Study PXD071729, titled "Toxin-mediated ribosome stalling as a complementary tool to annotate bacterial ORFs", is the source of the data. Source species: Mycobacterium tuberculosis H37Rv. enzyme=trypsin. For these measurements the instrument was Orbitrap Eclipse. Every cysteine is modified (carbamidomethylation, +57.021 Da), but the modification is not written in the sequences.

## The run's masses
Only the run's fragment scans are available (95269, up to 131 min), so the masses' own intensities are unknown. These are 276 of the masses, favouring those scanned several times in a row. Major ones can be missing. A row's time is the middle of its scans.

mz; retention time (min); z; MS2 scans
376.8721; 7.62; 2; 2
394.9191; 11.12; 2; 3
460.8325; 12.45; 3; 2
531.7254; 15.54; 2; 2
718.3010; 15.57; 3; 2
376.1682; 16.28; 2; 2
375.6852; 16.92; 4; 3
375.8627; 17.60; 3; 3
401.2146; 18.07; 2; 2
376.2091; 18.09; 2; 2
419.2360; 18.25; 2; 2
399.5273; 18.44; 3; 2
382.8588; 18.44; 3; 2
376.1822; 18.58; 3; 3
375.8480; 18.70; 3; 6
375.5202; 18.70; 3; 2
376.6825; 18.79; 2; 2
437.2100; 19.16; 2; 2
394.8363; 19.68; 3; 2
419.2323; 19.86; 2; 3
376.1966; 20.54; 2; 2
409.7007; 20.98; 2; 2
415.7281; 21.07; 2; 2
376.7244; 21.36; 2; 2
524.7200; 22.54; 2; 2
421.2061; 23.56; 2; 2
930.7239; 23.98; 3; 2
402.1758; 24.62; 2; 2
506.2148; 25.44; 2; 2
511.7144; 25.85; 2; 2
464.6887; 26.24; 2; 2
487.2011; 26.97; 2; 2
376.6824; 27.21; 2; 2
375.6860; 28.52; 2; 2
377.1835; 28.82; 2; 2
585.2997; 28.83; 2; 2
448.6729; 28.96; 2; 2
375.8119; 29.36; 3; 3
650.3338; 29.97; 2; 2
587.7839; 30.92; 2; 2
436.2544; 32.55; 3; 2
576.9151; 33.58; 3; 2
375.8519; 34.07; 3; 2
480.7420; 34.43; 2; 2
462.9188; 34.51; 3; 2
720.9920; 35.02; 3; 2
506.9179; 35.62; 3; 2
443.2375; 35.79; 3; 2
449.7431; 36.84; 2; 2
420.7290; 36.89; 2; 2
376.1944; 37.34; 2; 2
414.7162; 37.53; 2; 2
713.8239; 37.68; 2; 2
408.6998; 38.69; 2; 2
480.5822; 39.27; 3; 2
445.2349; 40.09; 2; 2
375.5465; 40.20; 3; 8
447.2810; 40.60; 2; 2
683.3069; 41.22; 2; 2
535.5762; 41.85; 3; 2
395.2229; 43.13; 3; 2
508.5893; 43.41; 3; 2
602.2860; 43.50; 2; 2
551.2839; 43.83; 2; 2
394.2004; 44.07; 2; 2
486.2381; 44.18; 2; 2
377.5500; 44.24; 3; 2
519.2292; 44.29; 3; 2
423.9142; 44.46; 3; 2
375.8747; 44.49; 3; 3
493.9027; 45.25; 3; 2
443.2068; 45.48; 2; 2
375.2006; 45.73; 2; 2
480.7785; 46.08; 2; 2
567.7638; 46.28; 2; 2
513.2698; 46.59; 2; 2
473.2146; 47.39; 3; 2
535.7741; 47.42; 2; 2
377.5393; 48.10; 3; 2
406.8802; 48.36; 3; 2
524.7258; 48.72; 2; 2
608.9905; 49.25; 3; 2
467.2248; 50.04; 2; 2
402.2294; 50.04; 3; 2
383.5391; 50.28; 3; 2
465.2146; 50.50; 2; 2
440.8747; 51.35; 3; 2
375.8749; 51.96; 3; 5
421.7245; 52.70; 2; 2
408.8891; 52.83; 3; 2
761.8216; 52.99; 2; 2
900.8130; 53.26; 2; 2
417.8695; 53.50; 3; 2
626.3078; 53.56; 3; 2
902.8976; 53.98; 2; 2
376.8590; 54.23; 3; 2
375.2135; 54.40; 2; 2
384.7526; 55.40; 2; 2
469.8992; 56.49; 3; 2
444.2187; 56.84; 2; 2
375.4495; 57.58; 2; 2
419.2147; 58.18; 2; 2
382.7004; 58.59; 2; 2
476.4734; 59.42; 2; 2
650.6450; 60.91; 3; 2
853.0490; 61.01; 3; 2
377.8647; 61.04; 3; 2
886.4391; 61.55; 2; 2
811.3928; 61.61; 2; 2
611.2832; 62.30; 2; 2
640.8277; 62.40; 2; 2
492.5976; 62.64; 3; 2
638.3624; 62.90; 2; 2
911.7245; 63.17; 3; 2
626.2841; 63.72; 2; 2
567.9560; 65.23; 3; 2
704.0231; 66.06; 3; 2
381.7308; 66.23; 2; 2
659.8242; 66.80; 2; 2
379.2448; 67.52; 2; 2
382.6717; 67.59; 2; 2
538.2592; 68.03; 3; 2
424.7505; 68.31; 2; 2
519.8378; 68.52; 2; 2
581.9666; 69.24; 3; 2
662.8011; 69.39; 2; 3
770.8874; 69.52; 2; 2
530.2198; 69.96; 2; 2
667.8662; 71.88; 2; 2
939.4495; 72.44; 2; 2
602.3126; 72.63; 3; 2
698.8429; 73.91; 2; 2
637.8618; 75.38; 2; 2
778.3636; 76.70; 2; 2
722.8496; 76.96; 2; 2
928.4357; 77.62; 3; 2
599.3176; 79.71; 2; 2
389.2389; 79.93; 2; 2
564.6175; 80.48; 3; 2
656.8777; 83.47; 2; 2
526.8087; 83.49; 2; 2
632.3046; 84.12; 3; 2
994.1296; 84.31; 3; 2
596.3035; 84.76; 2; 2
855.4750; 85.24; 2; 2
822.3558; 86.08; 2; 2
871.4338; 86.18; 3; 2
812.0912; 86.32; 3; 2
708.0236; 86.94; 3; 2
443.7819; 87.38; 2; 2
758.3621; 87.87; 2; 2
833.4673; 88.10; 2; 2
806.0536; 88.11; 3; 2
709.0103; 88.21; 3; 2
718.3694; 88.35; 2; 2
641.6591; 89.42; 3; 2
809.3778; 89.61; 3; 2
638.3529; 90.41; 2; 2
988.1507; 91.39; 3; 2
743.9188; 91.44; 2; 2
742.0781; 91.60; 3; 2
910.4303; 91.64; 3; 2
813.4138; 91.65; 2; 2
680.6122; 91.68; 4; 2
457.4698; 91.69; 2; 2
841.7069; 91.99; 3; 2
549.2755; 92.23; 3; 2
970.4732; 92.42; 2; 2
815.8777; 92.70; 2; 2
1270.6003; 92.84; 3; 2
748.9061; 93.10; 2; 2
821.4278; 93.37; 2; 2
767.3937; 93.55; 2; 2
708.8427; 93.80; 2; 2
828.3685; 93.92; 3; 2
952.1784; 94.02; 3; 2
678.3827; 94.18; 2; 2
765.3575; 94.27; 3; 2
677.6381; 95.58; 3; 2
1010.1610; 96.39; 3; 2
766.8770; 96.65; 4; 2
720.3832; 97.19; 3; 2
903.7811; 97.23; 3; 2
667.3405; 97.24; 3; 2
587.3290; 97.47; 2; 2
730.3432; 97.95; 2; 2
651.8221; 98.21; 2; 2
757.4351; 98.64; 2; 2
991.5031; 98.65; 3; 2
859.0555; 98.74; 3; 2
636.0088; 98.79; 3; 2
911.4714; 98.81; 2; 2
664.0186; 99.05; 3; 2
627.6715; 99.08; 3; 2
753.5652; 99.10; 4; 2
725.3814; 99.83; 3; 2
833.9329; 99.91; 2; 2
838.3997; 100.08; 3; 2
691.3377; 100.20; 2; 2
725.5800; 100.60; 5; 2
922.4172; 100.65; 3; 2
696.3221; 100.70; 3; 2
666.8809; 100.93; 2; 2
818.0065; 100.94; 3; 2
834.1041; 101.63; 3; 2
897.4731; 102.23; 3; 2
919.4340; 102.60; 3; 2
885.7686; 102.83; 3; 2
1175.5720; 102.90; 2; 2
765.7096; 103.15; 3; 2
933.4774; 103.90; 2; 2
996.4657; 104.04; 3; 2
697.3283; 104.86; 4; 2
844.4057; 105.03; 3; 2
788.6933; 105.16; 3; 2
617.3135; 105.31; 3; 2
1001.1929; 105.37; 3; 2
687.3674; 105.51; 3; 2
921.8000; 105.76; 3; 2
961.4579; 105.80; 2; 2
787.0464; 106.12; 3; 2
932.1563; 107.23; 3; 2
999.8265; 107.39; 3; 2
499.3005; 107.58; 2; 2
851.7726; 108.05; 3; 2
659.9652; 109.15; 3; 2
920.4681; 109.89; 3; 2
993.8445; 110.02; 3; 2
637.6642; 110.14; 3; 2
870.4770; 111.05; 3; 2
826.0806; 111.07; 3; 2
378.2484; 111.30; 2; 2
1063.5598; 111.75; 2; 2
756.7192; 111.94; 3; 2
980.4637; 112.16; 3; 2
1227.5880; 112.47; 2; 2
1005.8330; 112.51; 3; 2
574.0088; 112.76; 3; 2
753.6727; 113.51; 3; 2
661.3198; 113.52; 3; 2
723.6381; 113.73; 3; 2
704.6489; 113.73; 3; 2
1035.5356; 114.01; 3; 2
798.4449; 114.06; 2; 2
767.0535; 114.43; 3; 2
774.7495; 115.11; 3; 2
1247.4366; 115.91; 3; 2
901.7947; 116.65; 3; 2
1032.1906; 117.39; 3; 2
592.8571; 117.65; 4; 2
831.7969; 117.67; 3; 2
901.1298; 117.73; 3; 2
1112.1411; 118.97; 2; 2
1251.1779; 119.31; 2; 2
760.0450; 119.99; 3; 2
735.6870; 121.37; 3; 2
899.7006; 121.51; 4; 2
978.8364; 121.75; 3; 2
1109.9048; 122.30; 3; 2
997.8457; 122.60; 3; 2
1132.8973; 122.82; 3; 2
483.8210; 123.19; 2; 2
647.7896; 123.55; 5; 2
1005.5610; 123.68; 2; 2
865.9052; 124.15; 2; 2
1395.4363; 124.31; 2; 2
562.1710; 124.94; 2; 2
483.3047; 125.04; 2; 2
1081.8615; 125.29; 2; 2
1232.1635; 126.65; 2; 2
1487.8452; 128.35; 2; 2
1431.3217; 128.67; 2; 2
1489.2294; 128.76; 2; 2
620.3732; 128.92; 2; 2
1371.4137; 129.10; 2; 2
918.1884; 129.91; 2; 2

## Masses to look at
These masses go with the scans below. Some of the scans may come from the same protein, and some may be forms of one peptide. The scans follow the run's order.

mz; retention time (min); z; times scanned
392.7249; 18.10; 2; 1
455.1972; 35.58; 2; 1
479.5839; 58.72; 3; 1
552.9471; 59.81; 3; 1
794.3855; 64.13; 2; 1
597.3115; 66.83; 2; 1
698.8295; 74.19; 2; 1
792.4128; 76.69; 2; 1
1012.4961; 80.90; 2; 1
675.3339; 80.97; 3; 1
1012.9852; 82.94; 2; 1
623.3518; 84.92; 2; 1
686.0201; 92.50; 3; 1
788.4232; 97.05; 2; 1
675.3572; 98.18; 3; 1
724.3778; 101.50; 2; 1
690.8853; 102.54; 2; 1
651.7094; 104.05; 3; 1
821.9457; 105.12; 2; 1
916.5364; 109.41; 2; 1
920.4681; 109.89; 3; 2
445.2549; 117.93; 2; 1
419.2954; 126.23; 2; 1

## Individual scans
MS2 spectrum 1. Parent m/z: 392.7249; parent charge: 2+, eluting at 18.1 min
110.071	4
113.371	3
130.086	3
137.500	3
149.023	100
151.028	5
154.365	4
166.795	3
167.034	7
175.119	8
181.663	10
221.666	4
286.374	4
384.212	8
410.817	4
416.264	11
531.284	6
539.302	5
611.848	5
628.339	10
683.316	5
Interpreted peaks: 175.119 [y1], 384.212 [precursor-NH3^2], 416.264 [y4], 531.284 [y5], 539.302 [b5], 628.339 [y6]
Call: RPDVAAR [high]

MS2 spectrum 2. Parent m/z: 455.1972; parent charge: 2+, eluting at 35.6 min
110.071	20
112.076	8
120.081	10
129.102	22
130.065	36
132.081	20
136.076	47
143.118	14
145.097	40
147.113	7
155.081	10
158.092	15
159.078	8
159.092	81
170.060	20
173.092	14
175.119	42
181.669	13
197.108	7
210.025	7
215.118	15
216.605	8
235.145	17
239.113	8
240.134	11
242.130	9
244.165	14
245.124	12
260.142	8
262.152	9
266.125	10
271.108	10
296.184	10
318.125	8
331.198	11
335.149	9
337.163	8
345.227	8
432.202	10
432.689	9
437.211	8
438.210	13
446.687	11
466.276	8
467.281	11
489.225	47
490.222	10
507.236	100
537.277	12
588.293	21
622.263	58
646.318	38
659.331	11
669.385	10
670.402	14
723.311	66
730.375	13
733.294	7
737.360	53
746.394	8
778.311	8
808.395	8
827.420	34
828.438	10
Interpreted peaks: 158.092 [y1-NH3], 159.092 [immonium W], 175.119 [y1], 216.605 [y4-H2O^2], 245.124 [y2-NH3], 260.142 [a2], 262.152 [y2], 432.202 [y4-H2O], 446.687 [precursor-NH3^2], 489.225 [y5-H2O], 507.236 [y5], 622.263 [y6], 723.311 [y7]
Call: WTDGGMSR [high]
Probably mixed in: VAGAHTPAAVGPCR, 3+, precursor 455.23. Ions: 335.149 [y2], 537.277 [b6], 588.293 [y5], 659.331 [y6], 827.420 [y8]

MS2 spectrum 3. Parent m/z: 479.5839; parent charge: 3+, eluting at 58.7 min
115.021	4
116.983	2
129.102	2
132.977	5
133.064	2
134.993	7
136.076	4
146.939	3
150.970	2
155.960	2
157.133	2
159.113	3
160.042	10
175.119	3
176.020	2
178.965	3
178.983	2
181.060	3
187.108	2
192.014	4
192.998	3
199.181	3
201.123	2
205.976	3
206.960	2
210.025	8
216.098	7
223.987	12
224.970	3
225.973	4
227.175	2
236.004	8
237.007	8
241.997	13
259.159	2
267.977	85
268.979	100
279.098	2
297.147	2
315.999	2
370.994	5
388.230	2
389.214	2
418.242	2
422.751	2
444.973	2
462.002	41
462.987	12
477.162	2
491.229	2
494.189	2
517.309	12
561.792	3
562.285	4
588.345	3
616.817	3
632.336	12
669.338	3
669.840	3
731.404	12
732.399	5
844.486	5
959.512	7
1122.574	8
Interpreted peaks: 129.102 [y1-H2O], 136.076 [immonium Y], 159.113 [a2], 187.108 [b2], 259.159 [y4^2], 418.242 [y3], 422.751 [y7^2], 517.309 [y4], 561.792 [y9^2], 616.817 [y10-H2O^2], 632.336 [y5], 669.338 [y11^2], 669.840 [y11^2+i], 731.404 [y6], 844.486 [y7], 959.512 [y8], 1122.574 [y9]
Call: VSQYDIVDVRDK [high]

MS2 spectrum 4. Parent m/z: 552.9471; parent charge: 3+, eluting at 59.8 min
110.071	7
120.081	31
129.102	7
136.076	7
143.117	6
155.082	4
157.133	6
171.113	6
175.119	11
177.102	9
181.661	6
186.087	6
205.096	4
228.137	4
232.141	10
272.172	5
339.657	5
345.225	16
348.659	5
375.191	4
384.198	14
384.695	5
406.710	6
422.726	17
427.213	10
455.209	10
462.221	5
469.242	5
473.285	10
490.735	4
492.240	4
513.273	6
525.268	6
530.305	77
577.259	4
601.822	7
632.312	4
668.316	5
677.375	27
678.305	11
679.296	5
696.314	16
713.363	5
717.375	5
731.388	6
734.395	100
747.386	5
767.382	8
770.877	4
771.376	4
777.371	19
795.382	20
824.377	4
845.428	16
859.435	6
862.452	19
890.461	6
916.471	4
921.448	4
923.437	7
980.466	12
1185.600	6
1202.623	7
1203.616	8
Interpreted peaks: 110.071 [immonium H], 120.081 [immonium F], 143.117 [a2], 155.082 [int PG], 171.113 [b2], 175.119 [y1], 177.102 [int GF-CO], 186.087 [int QG], 205.096 [int GF], 232.141 [y2], 339.657 [b7-H2O^2], 345.225 [y3], 348.659 [b7^2], 427.213 [a4], 455.209 [b4], 462.221 [b9^2], 469.242 [int PGSVQ], 473.285 [y4], 490.735 [b10^2], 513.273 [y5-NH3], 530.305 [y5], 601.822 [y12^2], 632.312 [b7-CH4SO], 668.316 [a7], 677.375 [y6], 678.305 [b7-H2O], 696.314 [b7], 717.375 [y7-NH3], 731.388 [b8-CH4SO], 734.395 [y7], 770.877 [y15-NH3^2], 771.376 [y15-NH3^2+i], 777.371 [b8-H2O], 795.382 [b8], 845.428 [y8-NH3], 862.452 [y8], 923.437 [b9], 980.466 [b10], 1185.600 [y12-NH3], 1202.623 [y12], 1203.616 [y12+i]
Call: VAM[+15.9949]HPGSVQGFGQLGR [high]

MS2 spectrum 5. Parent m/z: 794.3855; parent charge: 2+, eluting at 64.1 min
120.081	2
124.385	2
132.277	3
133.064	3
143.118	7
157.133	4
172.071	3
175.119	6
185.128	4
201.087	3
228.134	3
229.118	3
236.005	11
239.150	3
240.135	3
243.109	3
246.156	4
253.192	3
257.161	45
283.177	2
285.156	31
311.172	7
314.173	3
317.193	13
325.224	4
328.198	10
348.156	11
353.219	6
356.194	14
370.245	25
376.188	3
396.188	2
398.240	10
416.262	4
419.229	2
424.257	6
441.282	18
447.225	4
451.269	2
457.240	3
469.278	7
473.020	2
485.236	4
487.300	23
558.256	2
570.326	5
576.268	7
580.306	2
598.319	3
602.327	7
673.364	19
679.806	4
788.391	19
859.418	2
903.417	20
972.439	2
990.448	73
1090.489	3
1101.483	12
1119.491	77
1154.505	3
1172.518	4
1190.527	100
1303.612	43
Interpreted peaks: 157.133 [int LA-CO], 172.071 [b3], 175.119 [y1], 185.128 [int LA], 201.087 [int AE], 228.134 [int GGI], 246.156 [y2], 257.161 [a4], 285.156 [b4], 314.173 [int LAE], 317.193 [y3], 370.245 [a5], 398.240 [b5], 416.262 [y4], 441.282 [a6], 451.269 [b6-H2O], 469.278 [b6], 487.300 [y5], 570.326 [a7], 580.306 [b7-H2O], 598.319 [b7], 602.327 [y6], 673.364 [y7], 788.391 [y8], 903.417 [y9], 972.439 [y10-H2O], 990.448 [y10], 1119.491 [y11], 1154.505 [b13-H2O], 1172.518 [b13], 1190.527 [y12], 1303.612 [y13]
Call: GGGILAESDDADAVAAR [high]

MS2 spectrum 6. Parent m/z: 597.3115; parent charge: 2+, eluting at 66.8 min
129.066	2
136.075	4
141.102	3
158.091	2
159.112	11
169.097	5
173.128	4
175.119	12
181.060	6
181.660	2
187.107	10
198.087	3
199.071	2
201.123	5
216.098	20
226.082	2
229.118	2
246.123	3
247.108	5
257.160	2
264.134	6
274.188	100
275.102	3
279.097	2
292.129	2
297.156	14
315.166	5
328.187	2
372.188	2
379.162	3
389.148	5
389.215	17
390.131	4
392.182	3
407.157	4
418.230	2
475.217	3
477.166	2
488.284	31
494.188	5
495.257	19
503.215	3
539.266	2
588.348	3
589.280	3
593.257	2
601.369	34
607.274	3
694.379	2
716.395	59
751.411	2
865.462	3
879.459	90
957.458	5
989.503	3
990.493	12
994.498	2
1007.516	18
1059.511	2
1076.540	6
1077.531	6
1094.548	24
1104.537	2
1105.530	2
Against scan 3, the neutral mass is about 243.12 Da lighter. The peaks in common include scan 3's b2. Shifted by that mass: scan 3's y3 to 175.119 (y1 here), y4 to 274.188 (y2 here), y5 to 389.215 (y3 here), y6 to 488.284 (y4 here), y7 to 601.369 (y5 here).
Interpreted peaks: 136.075 [immonium Y], 158.091 [y1-NH3], 159.112 [a2], 169.097 [b2-H2O], 175.119 [y1], 187.107 [b2], 198.087 [int SQ-H2O], 201.123 [int DI-CO], 216.098 [int SQ], 229.118 [int DI], 257.160 [y2-NH3], 264.134 [int QY-CO], 274.188 [y2], 279.097 [int YD], 292.129 [int QY], 297.156 [b3-H2O], 315.166 [b3], 328.187 [int DIV], 372.188 [y3-NH3], 379.162 [int SQY], 389.215 [y3], 392.182 [int YDI], 407.157 [int QYD], 488.284 [y4], 494.188 [int SQYD], 495.257 [y8-H2O^2], 539.266 [y9-NH3^2], 593.257 [b5], 601.369 [y5], 716.395 [y6], 879.459 [y7], 989.503 [y8-H2O], 990.493 [y8-NH3], 1007.516 [y8], 1076.540 [y9-H2O], 1077.531 [y9-NH3], 1094.548 [y9]
Call: VSQYDIVDVR [high]

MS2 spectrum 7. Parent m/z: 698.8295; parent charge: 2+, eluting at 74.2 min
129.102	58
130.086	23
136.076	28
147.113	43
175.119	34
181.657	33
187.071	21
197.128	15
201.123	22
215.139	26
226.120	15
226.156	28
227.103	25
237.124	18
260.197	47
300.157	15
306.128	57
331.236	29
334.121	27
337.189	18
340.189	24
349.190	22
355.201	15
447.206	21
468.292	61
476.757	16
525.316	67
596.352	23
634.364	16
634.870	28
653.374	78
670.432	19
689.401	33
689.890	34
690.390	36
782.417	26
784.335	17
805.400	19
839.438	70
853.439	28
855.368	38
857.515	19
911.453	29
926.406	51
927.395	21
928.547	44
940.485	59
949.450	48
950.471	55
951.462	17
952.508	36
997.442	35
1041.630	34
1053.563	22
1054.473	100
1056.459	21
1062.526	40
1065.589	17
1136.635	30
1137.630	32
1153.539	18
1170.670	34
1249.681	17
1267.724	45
Interpreted peaks: none made
Call: unidentified
Several fragments fit a peptide of similar m/z: KPEIAEANVLALK, 2+, precursor 698.41. Ions: 147.113 [y1], 226.156 [b2], 260.197 [y2], 331.236 [y3], 355.201 [b3], 853.439 [b8], 857.515 [y8], 928.547 [y9], 952.508 [b9], 1041.630 [y10], 1065.589 [b10], 1136.635 [b11], 1170.670 [y11], 1267.724 [y12]

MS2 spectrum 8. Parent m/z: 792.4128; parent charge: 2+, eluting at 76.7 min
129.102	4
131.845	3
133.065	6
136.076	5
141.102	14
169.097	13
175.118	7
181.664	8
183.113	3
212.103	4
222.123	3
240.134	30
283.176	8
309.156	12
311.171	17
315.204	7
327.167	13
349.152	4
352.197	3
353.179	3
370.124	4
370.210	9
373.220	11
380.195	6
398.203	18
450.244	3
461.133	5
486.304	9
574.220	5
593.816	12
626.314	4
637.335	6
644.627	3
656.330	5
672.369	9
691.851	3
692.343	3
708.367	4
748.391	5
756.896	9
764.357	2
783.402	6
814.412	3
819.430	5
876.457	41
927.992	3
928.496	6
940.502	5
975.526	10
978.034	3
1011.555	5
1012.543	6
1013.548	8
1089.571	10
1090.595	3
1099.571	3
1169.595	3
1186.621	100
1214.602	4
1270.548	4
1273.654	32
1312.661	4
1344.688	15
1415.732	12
Interpreted peaks: 141.102 [a2], 169.097 [b2], 175.118 [y1], 212.103 [int PN], 222.123 [b3-H2O], 240.134 [b3], 283.176 [a4], 311.171 [b4], 327.167 [int PAAS], 370.210 [a5], 373.220 [y3], 380.195 [b5-H2O], 398.203 [b5], 486.304 [y4], 593.816 [y11^2], 637.335 [y12^2], 672.369 [y6], 708.367 [b8], 756.896 [y15^2], 783.402 [precursor-H2O^2], 819.430 [y7], 876.457 [y8], 975.526 [y9], 1089.571 [y10], 1169.595 [y11-NH3], 1186.621 [y11], 1273.654 [y12], 1344.688 [y13], 1415.732 [y14]
Call: APAASPNVGFGELPTR [high]

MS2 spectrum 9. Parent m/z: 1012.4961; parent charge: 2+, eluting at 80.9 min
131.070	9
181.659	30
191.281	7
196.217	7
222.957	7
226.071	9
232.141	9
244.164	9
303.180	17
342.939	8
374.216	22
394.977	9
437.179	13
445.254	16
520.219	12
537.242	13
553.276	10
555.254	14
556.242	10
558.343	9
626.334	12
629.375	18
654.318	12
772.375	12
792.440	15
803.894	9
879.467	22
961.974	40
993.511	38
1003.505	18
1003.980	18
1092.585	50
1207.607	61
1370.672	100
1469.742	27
Interpreted peaks: 232.141 [y2], 303.180 [y3], 374.216 [y4], 445.254 [y5], 537.242 [b6-H2O], 553.276 [int PGNGQV], 555.254 [b6], 558.343 [y6], 629.375 [y7], 654.318 [b7], 792.440 [y8], 879.467 [y9], 961.974 [y19^2], 993.511 [y10], 1003.980 [precursor-NH3^2], 1092.585 [y11], 1207.607 [y12], 1370.672 [y13], 1469.742 [y14]
Call: TPGNGQVYDVNSYALAAAGR [high]

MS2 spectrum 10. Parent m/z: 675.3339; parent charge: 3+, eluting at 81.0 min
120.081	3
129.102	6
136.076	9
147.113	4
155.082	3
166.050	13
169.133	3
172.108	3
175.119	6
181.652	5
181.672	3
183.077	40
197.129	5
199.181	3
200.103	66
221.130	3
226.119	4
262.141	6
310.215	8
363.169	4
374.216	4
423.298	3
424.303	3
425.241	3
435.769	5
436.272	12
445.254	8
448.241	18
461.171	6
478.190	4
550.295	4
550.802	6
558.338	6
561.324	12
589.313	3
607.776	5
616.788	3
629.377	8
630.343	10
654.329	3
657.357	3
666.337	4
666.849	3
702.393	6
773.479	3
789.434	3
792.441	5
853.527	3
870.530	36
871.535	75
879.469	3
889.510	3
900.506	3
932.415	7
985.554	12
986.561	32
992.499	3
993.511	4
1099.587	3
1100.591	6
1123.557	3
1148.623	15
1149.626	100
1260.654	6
Same neutral mass as scan 9, at another charge and at about the same time. Recurring here: that scan's b7, y4, y5, y6, y7, y8, y9 and y10.
Interpreted peaks: 136.076 [immonium Y], 175.119 [y1], 374.216 [y4], 445.254 [y5], 558.338 [y6], 629.377 [y7], 654.329 [b7], 792.441 [y8], 879.469 [y9], 932.415 [b9], 993.511 [y10]
Call: TPGNGQVYDVNSYALAAAGR [fairly high]
Probably mixed in: AQYDPVLLSVDK, 2+, precursor 674.36. Ions: 147.113 [y1], 200.103 [b2], 262.141 [y2], 363.169 [b3], 448.241 [y4], 561.324 [y5], 773.479 [y7], 870.530 [y8], 1148.623 [y10]

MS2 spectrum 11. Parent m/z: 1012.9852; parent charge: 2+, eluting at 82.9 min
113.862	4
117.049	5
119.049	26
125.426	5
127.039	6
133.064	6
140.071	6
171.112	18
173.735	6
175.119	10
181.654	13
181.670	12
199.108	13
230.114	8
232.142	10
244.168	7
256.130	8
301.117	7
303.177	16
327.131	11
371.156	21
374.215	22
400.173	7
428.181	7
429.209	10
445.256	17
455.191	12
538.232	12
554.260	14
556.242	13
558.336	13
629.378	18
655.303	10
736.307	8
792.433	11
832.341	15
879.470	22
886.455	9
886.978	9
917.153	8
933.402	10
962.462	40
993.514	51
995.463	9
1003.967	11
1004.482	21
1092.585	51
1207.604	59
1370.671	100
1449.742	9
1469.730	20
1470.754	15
Against scan 10, the neutral mass is about 0.98 Da heavier. Shared peaks include scan 10's y1, y4, y5, y6, y7, y8, y9 and y10. Shifted by that mass: scan 10's b7 to 655.303, b9 to 933.402.
Interpreted peaks: 171.112 [a2], 175.119 [y1], 199.108 [b2], 232.142 [y2], 256.130 [b3], 303.177 [y3], 327.131 [int PGN[+0.9840]G], 371.156 [b4], 374.215 [y4], 428.181 [b5], 445.256 [y5], 455.191 [int PGN[+0.9840]GQ], 538.232 [b6-H2O], 554.260 [int PGN[+0.9840]GQV], 556.242 [b6], 558.336 [y6], 629.378 [y7], 655.303 [b7], 792.433 [y8], 879.470 [y9], 933.402 [b9], 962.462 [y19^2], 993.514 [y10], 1003.967 [precursor-H2O^2], 1004.482 [precursor-NH3^2], 1092.585 [y11], 1207.604 [y12], 1370.671 [y13], 1469.730 [y14]
Call: TPGN[+0.9840]GQVYDVNSYALAAAGR [high]

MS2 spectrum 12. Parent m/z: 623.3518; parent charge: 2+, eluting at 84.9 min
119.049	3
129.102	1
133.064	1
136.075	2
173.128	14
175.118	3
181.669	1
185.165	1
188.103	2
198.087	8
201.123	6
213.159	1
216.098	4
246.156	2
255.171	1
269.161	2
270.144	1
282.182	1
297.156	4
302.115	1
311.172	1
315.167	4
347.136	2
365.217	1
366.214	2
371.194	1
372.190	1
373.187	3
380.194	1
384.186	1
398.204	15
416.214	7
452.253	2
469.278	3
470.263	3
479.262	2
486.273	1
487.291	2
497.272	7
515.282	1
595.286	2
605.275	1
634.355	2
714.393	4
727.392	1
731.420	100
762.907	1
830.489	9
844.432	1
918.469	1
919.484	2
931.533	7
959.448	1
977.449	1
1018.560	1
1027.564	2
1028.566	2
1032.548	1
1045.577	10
Interpreted peaks: 173.128 [a2], 175.118 [y1], 188.103 [int NT-CO], 198.087 [int NT-H2O], 201.123 [b2], 216.098 [int NT], 246.156 [y2], 297.156 [b3-H2O], 315.167 [b3], 366.214 [y6^2], 373.187 [int PFQ], 398.204 [b4-H2O], 416.214 [b4], 486.273 [int PFQI], 487.291 [y4], 497.272 [b5-H2O], 515.282 [b5], 714.393 [y6-NH3], 731.420 [y6], 830.489 [y7], 931.533 [y8], 1027.564 [y9-H2O], 1028.566 [y9-H2O+i], 1045.577 [y9]
Call: SLNTVPFQIAR [high]

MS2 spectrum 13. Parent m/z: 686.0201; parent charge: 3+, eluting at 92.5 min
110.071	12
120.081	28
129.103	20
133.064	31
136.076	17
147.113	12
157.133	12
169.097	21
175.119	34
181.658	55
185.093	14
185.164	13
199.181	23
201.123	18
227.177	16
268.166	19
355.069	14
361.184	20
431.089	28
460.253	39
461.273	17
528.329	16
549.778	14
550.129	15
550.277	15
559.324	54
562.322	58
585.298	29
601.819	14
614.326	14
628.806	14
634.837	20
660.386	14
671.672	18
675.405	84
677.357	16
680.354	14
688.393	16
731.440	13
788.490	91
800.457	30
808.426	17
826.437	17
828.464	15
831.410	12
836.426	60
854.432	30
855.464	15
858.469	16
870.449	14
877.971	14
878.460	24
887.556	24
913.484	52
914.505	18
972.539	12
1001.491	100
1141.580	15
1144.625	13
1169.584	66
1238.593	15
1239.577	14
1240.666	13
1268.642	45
Interpreted peaks: 175.119 [y1], 361.184 [y3], 460.253 [y4], 559.324 [y5], 601.819 [y10^2], 628.806 [b11^2], 680.354 [precursor-NH3^3], 800.457 [y7], 836.426 [b8-H2O], 854.432 [b8], 877.971 [y15^2], 913.484 [y16^2], 1001.491 [y8-NH3], 1238.593 [b11-H2O], 1239.577 [b11-NH3]
Call: ETAGERPIPSW[+31.9898]LQVVGER [low]

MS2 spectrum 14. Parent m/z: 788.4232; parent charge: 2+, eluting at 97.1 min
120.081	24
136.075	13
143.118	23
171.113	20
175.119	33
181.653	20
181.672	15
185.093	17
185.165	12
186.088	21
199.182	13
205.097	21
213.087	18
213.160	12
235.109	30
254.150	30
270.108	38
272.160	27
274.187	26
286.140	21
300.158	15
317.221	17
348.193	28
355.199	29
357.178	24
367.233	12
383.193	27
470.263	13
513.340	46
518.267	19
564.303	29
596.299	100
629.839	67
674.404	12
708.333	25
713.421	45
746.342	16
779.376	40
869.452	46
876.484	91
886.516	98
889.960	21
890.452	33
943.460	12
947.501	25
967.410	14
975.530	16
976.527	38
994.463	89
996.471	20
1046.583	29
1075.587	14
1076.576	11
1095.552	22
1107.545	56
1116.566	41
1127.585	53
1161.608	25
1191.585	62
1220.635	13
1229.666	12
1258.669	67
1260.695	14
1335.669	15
Interpreted peaks: 120.081 [immonium F], 136.075 [immonium Y], 205.097 [b2], 270.108 [int PDG], 286.140 [int DGL], 317.221 [y3], 348.193 [int LYA], 367.233 [int PVAV], 383.193 [int GIPD], 513.340 [y5], 629.839 [y12^2], 713.421 [y7], 876.484 [y8], 1046.583 [y10], 1161.608 [y11], 1258.669 [y12]
Call: FGIPDGLYAEPVAVK [high]
Probably mixed in: AVADLLSQAGFDDVR, 2+, precursor 788.90. Ions: 171.113 [b2], 175.119 [y1], 274.187 [y2], 357.178 [b4], 470.263 [b5], 708.333 [y6], 994.463 [y9], 1107.545 [y10], 1220.635 [y11]

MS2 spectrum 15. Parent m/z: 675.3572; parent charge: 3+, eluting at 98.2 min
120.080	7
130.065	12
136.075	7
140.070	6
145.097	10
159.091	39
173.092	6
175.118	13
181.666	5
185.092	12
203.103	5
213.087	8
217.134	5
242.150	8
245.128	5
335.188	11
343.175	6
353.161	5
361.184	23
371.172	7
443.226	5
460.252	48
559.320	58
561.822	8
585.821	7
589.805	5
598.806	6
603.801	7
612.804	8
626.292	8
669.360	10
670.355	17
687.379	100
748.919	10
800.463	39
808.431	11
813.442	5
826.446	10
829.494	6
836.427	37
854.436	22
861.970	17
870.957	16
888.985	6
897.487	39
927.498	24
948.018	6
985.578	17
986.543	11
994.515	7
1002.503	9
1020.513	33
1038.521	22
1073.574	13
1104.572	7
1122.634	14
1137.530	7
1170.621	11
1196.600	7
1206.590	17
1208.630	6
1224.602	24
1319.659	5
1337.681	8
Interpreted peaks: 145.097 [int TA-CO], 159.091 [immonium W], 173.092 [int TA], 175.118 [y1], 185.092 [int PS], 203.103 [a2], 213.087 [b2-H2O], 242.150 [int LQ], 335.188 [y6-H2O^2], 343.175 [y3-H2O], 353.161 [int PSW-H2O], 361.184 [y3], 371.172 [int PSW], 443.226 [y4-NH3], 460.252 [y4], 559.320 [y5], 585.821 [y10^2], 603.801 [b11-H2O^2], 612.804 [b11^2], 626.292 [b6-H2O], 669.360 [precursor-H2O^3], 670.355 [y6-NH3], 687.379 [y6], 800.463 [y7], 826.446 [a8], 836.427 [b8-H2O], 854.436 [b8], 861.970 [y15^2], 897.487 [y16^2], 948.018 [y17^2], 986.543 [y8], 1020.513 [b10-H2O], 1038.521 [b10], 1073.574 [y9], 1170.621 [y10], 1196.600 [a11], 1206.590 [b11-H2O], 1224.602 [b11], 1337.681 [b12]
Call: ETAGERPIPSWLQVVGER [high]

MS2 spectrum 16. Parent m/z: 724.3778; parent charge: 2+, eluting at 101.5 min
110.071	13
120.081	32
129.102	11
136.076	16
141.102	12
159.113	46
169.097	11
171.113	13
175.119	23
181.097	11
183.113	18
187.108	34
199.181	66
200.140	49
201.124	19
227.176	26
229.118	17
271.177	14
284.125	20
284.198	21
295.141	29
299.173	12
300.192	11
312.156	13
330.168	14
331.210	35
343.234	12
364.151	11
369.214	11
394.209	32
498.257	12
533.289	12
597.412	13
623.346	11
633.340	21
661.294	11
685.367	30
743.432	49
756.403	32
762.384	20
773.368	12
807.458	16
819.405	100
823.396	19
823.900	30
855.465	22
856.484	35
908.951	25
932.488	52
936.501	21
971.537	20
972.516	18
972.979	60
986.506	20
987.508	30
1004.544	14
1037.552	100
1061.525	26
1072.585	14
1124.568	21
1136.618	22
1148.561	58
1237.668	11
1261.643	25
Interpreted peaks: 159.113 [a2], 169.097 [b2-H2O], 175.119 [y1], 187.108 [b2], 300.192 [b3], 312.156 [int LSE-H2O], 330.168 [int LSE], 369.214 [b4-H2O], 498.257 [b5-H2O], 633.340 [y5], 762.384 [y6], 819.405 [y7], 932.488 [y8], 1061.525 [y9], 1148.561 [y10], 1261.643 [y11]
Call: SVLSELGEMEVVR [high]
Probably mixed in: LLGAGITSDAFHMVAPAADGVR, 3+, precursor 723.71. Ions: 227.176 [b2], 284.198 [b3], 331.210 [y3], 685.367 [y7], 756.403 [y8], 855.465 [y9], 986.506 [y10]

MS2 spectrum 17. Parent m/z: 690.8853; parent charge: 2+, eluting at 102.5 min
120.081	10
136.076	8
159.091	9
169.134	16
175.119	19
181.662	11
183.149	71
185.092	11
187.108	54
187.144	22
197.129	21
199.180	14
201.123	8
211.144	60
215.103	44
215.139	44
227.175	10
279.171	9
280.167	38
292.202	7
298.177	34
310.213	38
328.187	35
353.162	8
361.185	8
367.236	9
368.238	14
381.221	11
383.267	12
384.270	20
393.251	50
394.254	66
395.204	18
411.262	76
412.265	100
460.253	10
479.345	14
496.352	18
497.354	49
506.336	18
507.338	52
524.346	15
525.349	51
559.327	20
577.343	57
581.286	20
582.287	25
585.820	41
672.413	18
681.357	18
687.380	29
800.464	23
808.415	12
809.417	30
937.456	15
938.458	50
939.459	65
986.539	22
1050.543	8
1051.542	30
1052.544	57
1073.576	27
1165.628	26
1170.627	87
Relative to scan 15, this peptide measures about 643.29 Da lighter. Recurring here: scan 15's y4, y5, y6, y7, y8, y9, y10 and y10^2. Moved by the same mass: that scan's b8 to 211.144 (b2 here).
Interpreted peaks: 159.091 [immonium W], 175.119 [y1], 183.149 [a2], 211.144 [b2], 280.167 [int IPS-H2O], 298.177 [int IPS], 361.185 [y3], 460.253 [y4], 559.327 [y5], 585.820 [y10^2], 687.380 [y6], 800.464 [y7], 986.539 [y8], 1073.576 [y9], 1170.627 [y10]
Call: PIPSWLQVVGER [high]

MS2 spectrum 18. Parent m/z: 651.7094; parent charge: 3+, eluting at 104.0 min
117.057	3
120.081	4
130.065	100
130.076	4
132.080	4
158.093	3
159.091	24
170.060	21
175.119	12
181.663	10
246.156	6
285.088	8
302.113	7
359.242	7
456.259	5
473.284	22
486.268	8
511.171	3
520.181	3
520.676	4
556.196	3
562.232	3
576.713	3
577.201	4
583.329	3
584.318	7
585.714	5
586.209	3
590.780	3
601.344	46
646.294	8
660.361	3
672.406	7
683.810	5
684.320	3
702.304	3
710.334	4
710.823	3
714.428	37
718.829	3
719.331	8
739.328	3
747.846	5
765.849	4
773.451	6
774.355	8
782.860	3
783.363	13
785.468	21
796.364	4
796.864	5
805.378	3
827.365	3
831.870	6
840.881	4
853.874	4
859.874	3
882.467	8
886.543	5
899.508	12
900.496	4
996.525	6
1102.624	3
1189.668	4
Interpreted peaks: none made
Call: unidentified

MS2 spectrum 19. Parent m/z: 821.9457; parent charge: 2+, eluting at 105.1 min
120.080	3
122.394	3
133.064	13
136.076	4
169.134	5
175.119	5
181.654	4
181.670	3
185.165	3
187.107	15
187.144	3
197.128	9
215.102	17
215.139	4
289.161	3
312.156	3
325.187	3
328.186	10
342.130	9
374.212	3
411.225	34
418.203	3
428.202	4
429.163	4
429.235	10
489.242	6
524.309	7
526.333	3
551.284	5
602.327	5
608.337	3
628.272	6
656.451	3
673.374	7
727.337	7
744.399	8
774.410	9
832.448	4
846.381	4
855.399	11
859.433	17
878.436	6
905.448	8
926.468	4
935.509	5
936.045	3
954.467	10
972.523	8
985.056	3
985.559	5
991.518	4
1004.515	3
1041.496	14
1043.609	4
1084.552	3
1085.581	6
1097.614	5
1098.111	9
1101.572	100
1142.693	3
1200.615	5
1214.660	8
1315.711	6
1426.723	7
Interpreted peaks: 169.134 [int PV-CO], 175.119 [y1], 187.107 [a2], 187.144 [int LT-CO], 197.128 [int PV], 215.102 [b2], 215.139 [int LT], 328.186 [b3], 374.212 [y4], 411.225 [b4-H2O], 429.235 [b4], 524.309 [b5-H2O], 551.284 [y11^2], 774.410 [y8], 905.448 [y9], 1004.515 [y10], 1084.552 [y11-NH3], 1101.572 [y11], 1214.660 [y12], 1315.711 [y13]
Call: DVLTLPVMGTIEAGAR [high]

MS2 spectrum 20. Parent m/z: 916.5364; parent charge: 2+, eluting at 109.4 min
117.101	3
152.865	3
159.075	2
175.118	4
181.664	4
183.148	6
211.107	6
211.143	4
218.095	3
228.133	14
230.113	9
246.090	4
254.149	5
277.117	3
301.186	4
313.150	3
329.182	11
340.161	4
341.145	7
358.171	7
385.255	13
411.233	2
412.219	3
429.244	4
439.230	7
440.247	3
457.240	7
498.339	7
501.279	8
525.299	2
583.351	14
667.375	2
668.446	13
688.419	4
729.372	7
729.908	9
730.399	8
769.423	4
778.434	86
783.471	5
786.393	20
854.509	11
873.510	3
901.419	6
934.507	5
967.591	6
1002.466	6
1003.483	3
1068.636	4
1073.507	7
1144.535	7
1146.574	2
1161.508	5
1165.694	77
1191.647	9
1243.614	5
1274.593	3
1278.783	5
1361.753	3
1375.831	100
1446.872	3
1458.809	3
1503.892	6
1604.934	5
Interpreted peaks: 159.075 [int TG], 175.118 [y1], 183.148 [int PL-CO], 211.107 [b2-NH3], 211.143 [int PL], 228.133 [b2], 230.113 [int QT], 301.186 [a3], 329.182 [b3], 358.171 [int QTGA], 385.255 [y3], 429.244 [a5], 439.230 [b5-H2O], 457.240 [b5], 498.339 [y4], 583.351 [y11^2], 667.375 [b7], 668.446 [y6], 688.419 [y13^2], 783.471 [y7], 854.509 [y8], 967.591 [y9], 1068.636 [y10], 1165.694 [y11], 1278.783 [y12], 1375.831 [y13], 1446.872 [y14], 1503.892 [y15], 1604.934 [y16]
Call: VQTGAPLPTLADAVLPLR [high]
Probably mixed in: FEPPGIGTVGNAFVSALR, 2+, precursor 916.49. Ions: 277.117 [b2], 934.507 [y9], 1191.647 [y12], 1361.753 [y14], 1458.809 [y15]

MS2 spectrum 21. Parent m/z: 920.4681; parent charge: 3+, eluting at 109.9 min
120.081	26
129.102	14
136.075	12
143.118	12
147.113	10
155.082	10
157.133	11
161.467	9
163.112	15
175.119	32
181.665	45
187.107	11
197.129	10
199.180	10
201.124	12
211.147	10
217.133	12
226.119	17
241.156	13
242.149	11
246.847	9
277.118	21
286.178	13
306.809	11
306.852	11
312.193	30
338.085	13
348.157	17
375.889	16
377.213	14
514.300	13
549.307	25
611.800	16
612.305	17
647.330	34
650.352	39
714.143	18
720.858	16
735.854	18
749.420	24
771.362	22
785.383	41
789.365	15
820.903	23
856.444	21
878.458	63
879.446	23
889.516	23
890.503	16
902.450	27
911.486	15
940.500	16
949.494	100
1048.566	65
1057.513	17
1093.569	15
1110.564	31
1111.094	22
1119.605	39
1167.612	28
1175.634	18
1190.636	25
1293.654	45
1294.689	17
Interpreted peaks: 120.081 [immonium F], 175.119 [y1], 187.107 [b2], 201.124 [int VT], 226.119 [b3-H2O], 242.149 [int AAV], 277.118 [int FE], 348.157 [int EAF], 377.213 [y3], 549.307 [y5], 611.800 [b13^2], 612.305 [b13^2+i], 647.330 [b14^2], 650.352 [y6], 720.858 [b15^2], 749.420 [y7], 785.383 [b16^2], 820.903 [b17^2], 878.458 [y8], 949.494 [y9], 1048.566 [y10], 1093.569 [b12], 1119.605 [y11], 1190.636 [y12], 1293.654 [b14]
Call: VSGITHPSAATAEAFEAAVAEVTATTTR [high]

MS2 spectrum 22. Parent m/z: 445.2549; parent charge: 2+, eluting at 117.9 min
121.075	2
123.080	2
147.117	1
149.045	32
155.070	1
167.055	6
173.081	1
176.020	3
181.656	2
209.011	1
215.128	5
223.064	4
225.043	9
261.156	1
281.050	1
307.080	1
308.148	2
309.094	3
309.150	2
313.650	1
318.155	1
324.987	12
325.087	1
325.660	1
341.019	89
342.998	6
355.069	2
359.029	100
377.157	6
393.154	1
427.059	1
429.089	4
Interpreted peaks: none made
Call: not identified

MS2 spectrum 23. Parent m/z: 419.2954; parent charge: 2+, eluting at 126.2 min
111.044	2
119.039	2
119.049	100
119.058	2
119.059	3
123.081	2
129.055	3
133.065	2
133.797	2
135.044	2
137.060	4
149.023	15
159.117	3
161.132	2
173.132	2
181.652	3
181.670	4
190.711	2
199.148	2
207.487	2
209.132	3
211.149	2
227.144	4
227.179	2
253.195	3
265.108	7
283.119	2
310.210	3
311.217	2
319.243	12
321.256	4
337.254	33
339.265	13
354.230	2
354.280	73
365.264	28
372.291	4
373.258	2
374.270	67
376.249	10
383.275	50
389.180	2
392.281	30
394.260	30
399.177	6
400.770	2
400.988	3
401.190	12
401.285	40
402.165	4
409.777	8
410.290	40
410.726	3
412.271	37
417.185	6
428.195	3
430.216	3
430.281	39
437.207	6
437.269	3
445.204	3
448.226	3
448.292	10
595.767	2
Interpreted peaks: none made
Call: not identified

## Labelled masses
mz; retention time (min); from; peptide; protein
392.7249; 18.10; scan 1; RPDVAAR; DUF2277 domain-containing protein (I6YAC9)
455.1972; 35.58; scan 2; WTDGGMSR; moeA1
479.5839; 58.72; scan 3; VSQYDIVDVRDK; rpsD
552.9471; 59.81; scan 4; VAM[+15.9949]HPGSVQGFGQLGR; moeA1
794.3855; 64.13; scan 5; GGGILAESDDADAVAAR; Rv0187
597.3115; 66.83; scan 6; VSQYDIVDVR; rpsD
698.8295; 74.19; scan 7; no label; -
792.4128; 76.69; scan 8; APAASPNVGFGELPTR; lppW
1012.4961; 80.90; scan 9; TPGNGQVYDVNSYALAAAGR; moeA1
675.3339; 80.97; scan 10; TPGNGQVYDVNSYALAAAGR; moeA1
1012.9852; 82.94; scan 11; TPGN[+0.9840]GQVYDVNSYALAAAGR; moeA1
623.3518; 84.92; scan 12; SLNTVPFQIAR; rpsD
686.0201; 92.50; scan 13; ETAGERPIPSW[+31.9898]LQVVGER (only a guess); rpsD, if the peptide is right
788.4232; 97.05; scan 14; FGIPDGLYAEPVAVK; lppW
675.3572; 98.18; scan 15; ETAGERPIPSWLQVVGER; rpsD
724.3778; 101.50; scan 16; SVLSELGEMEVVR; moeA1
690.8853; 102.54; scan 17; PIPSWLQVVGER; rpsD
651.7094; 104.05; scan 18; no label; -
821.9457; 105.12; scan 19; DVLTLPVMGTIEAGAR; moeA1
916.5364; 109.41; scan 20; VQTGAPLPTLADAVLPLR; moeA1
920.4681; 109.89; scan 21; VSGITHPSAATAEAFEAAVAEVTATTTR; DUF2277 domain-containing protein (I6YAC9)
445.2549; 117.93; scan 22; no label; -
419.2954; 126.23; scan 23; no label; -

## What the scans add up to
- Scans 1 and 21: 2 peptides of DUF2277 domain-containing protein (Rv2828A, I6YAC9). These scans cover residues 31-58 and 78-84 of its 89 residues.
- Scans 2, 4, 9, 10, 11, 16, 19 and 20: 6 peptides of Molybdopterin molybdenumtransferase 1 (moeA1, P9WJQ7). These scans cover residues 83-98, 111-136, 208-227 and 276-304 of its 426 residues.
- Scans 3, 6, 12, 15 and 17: 5 peptides of Small ribosomal subunit protein uS4 (rpsD, P9WH35). These scans cover residues 132-172 of its 201 residues. Scan 13 may belong here too.
- Scans 8 and 14: 2 peptides of Putative lipoprotein LppW (lppW, P9WK67). These scans cover residues 63-78 and 243-257 of its 314 residues.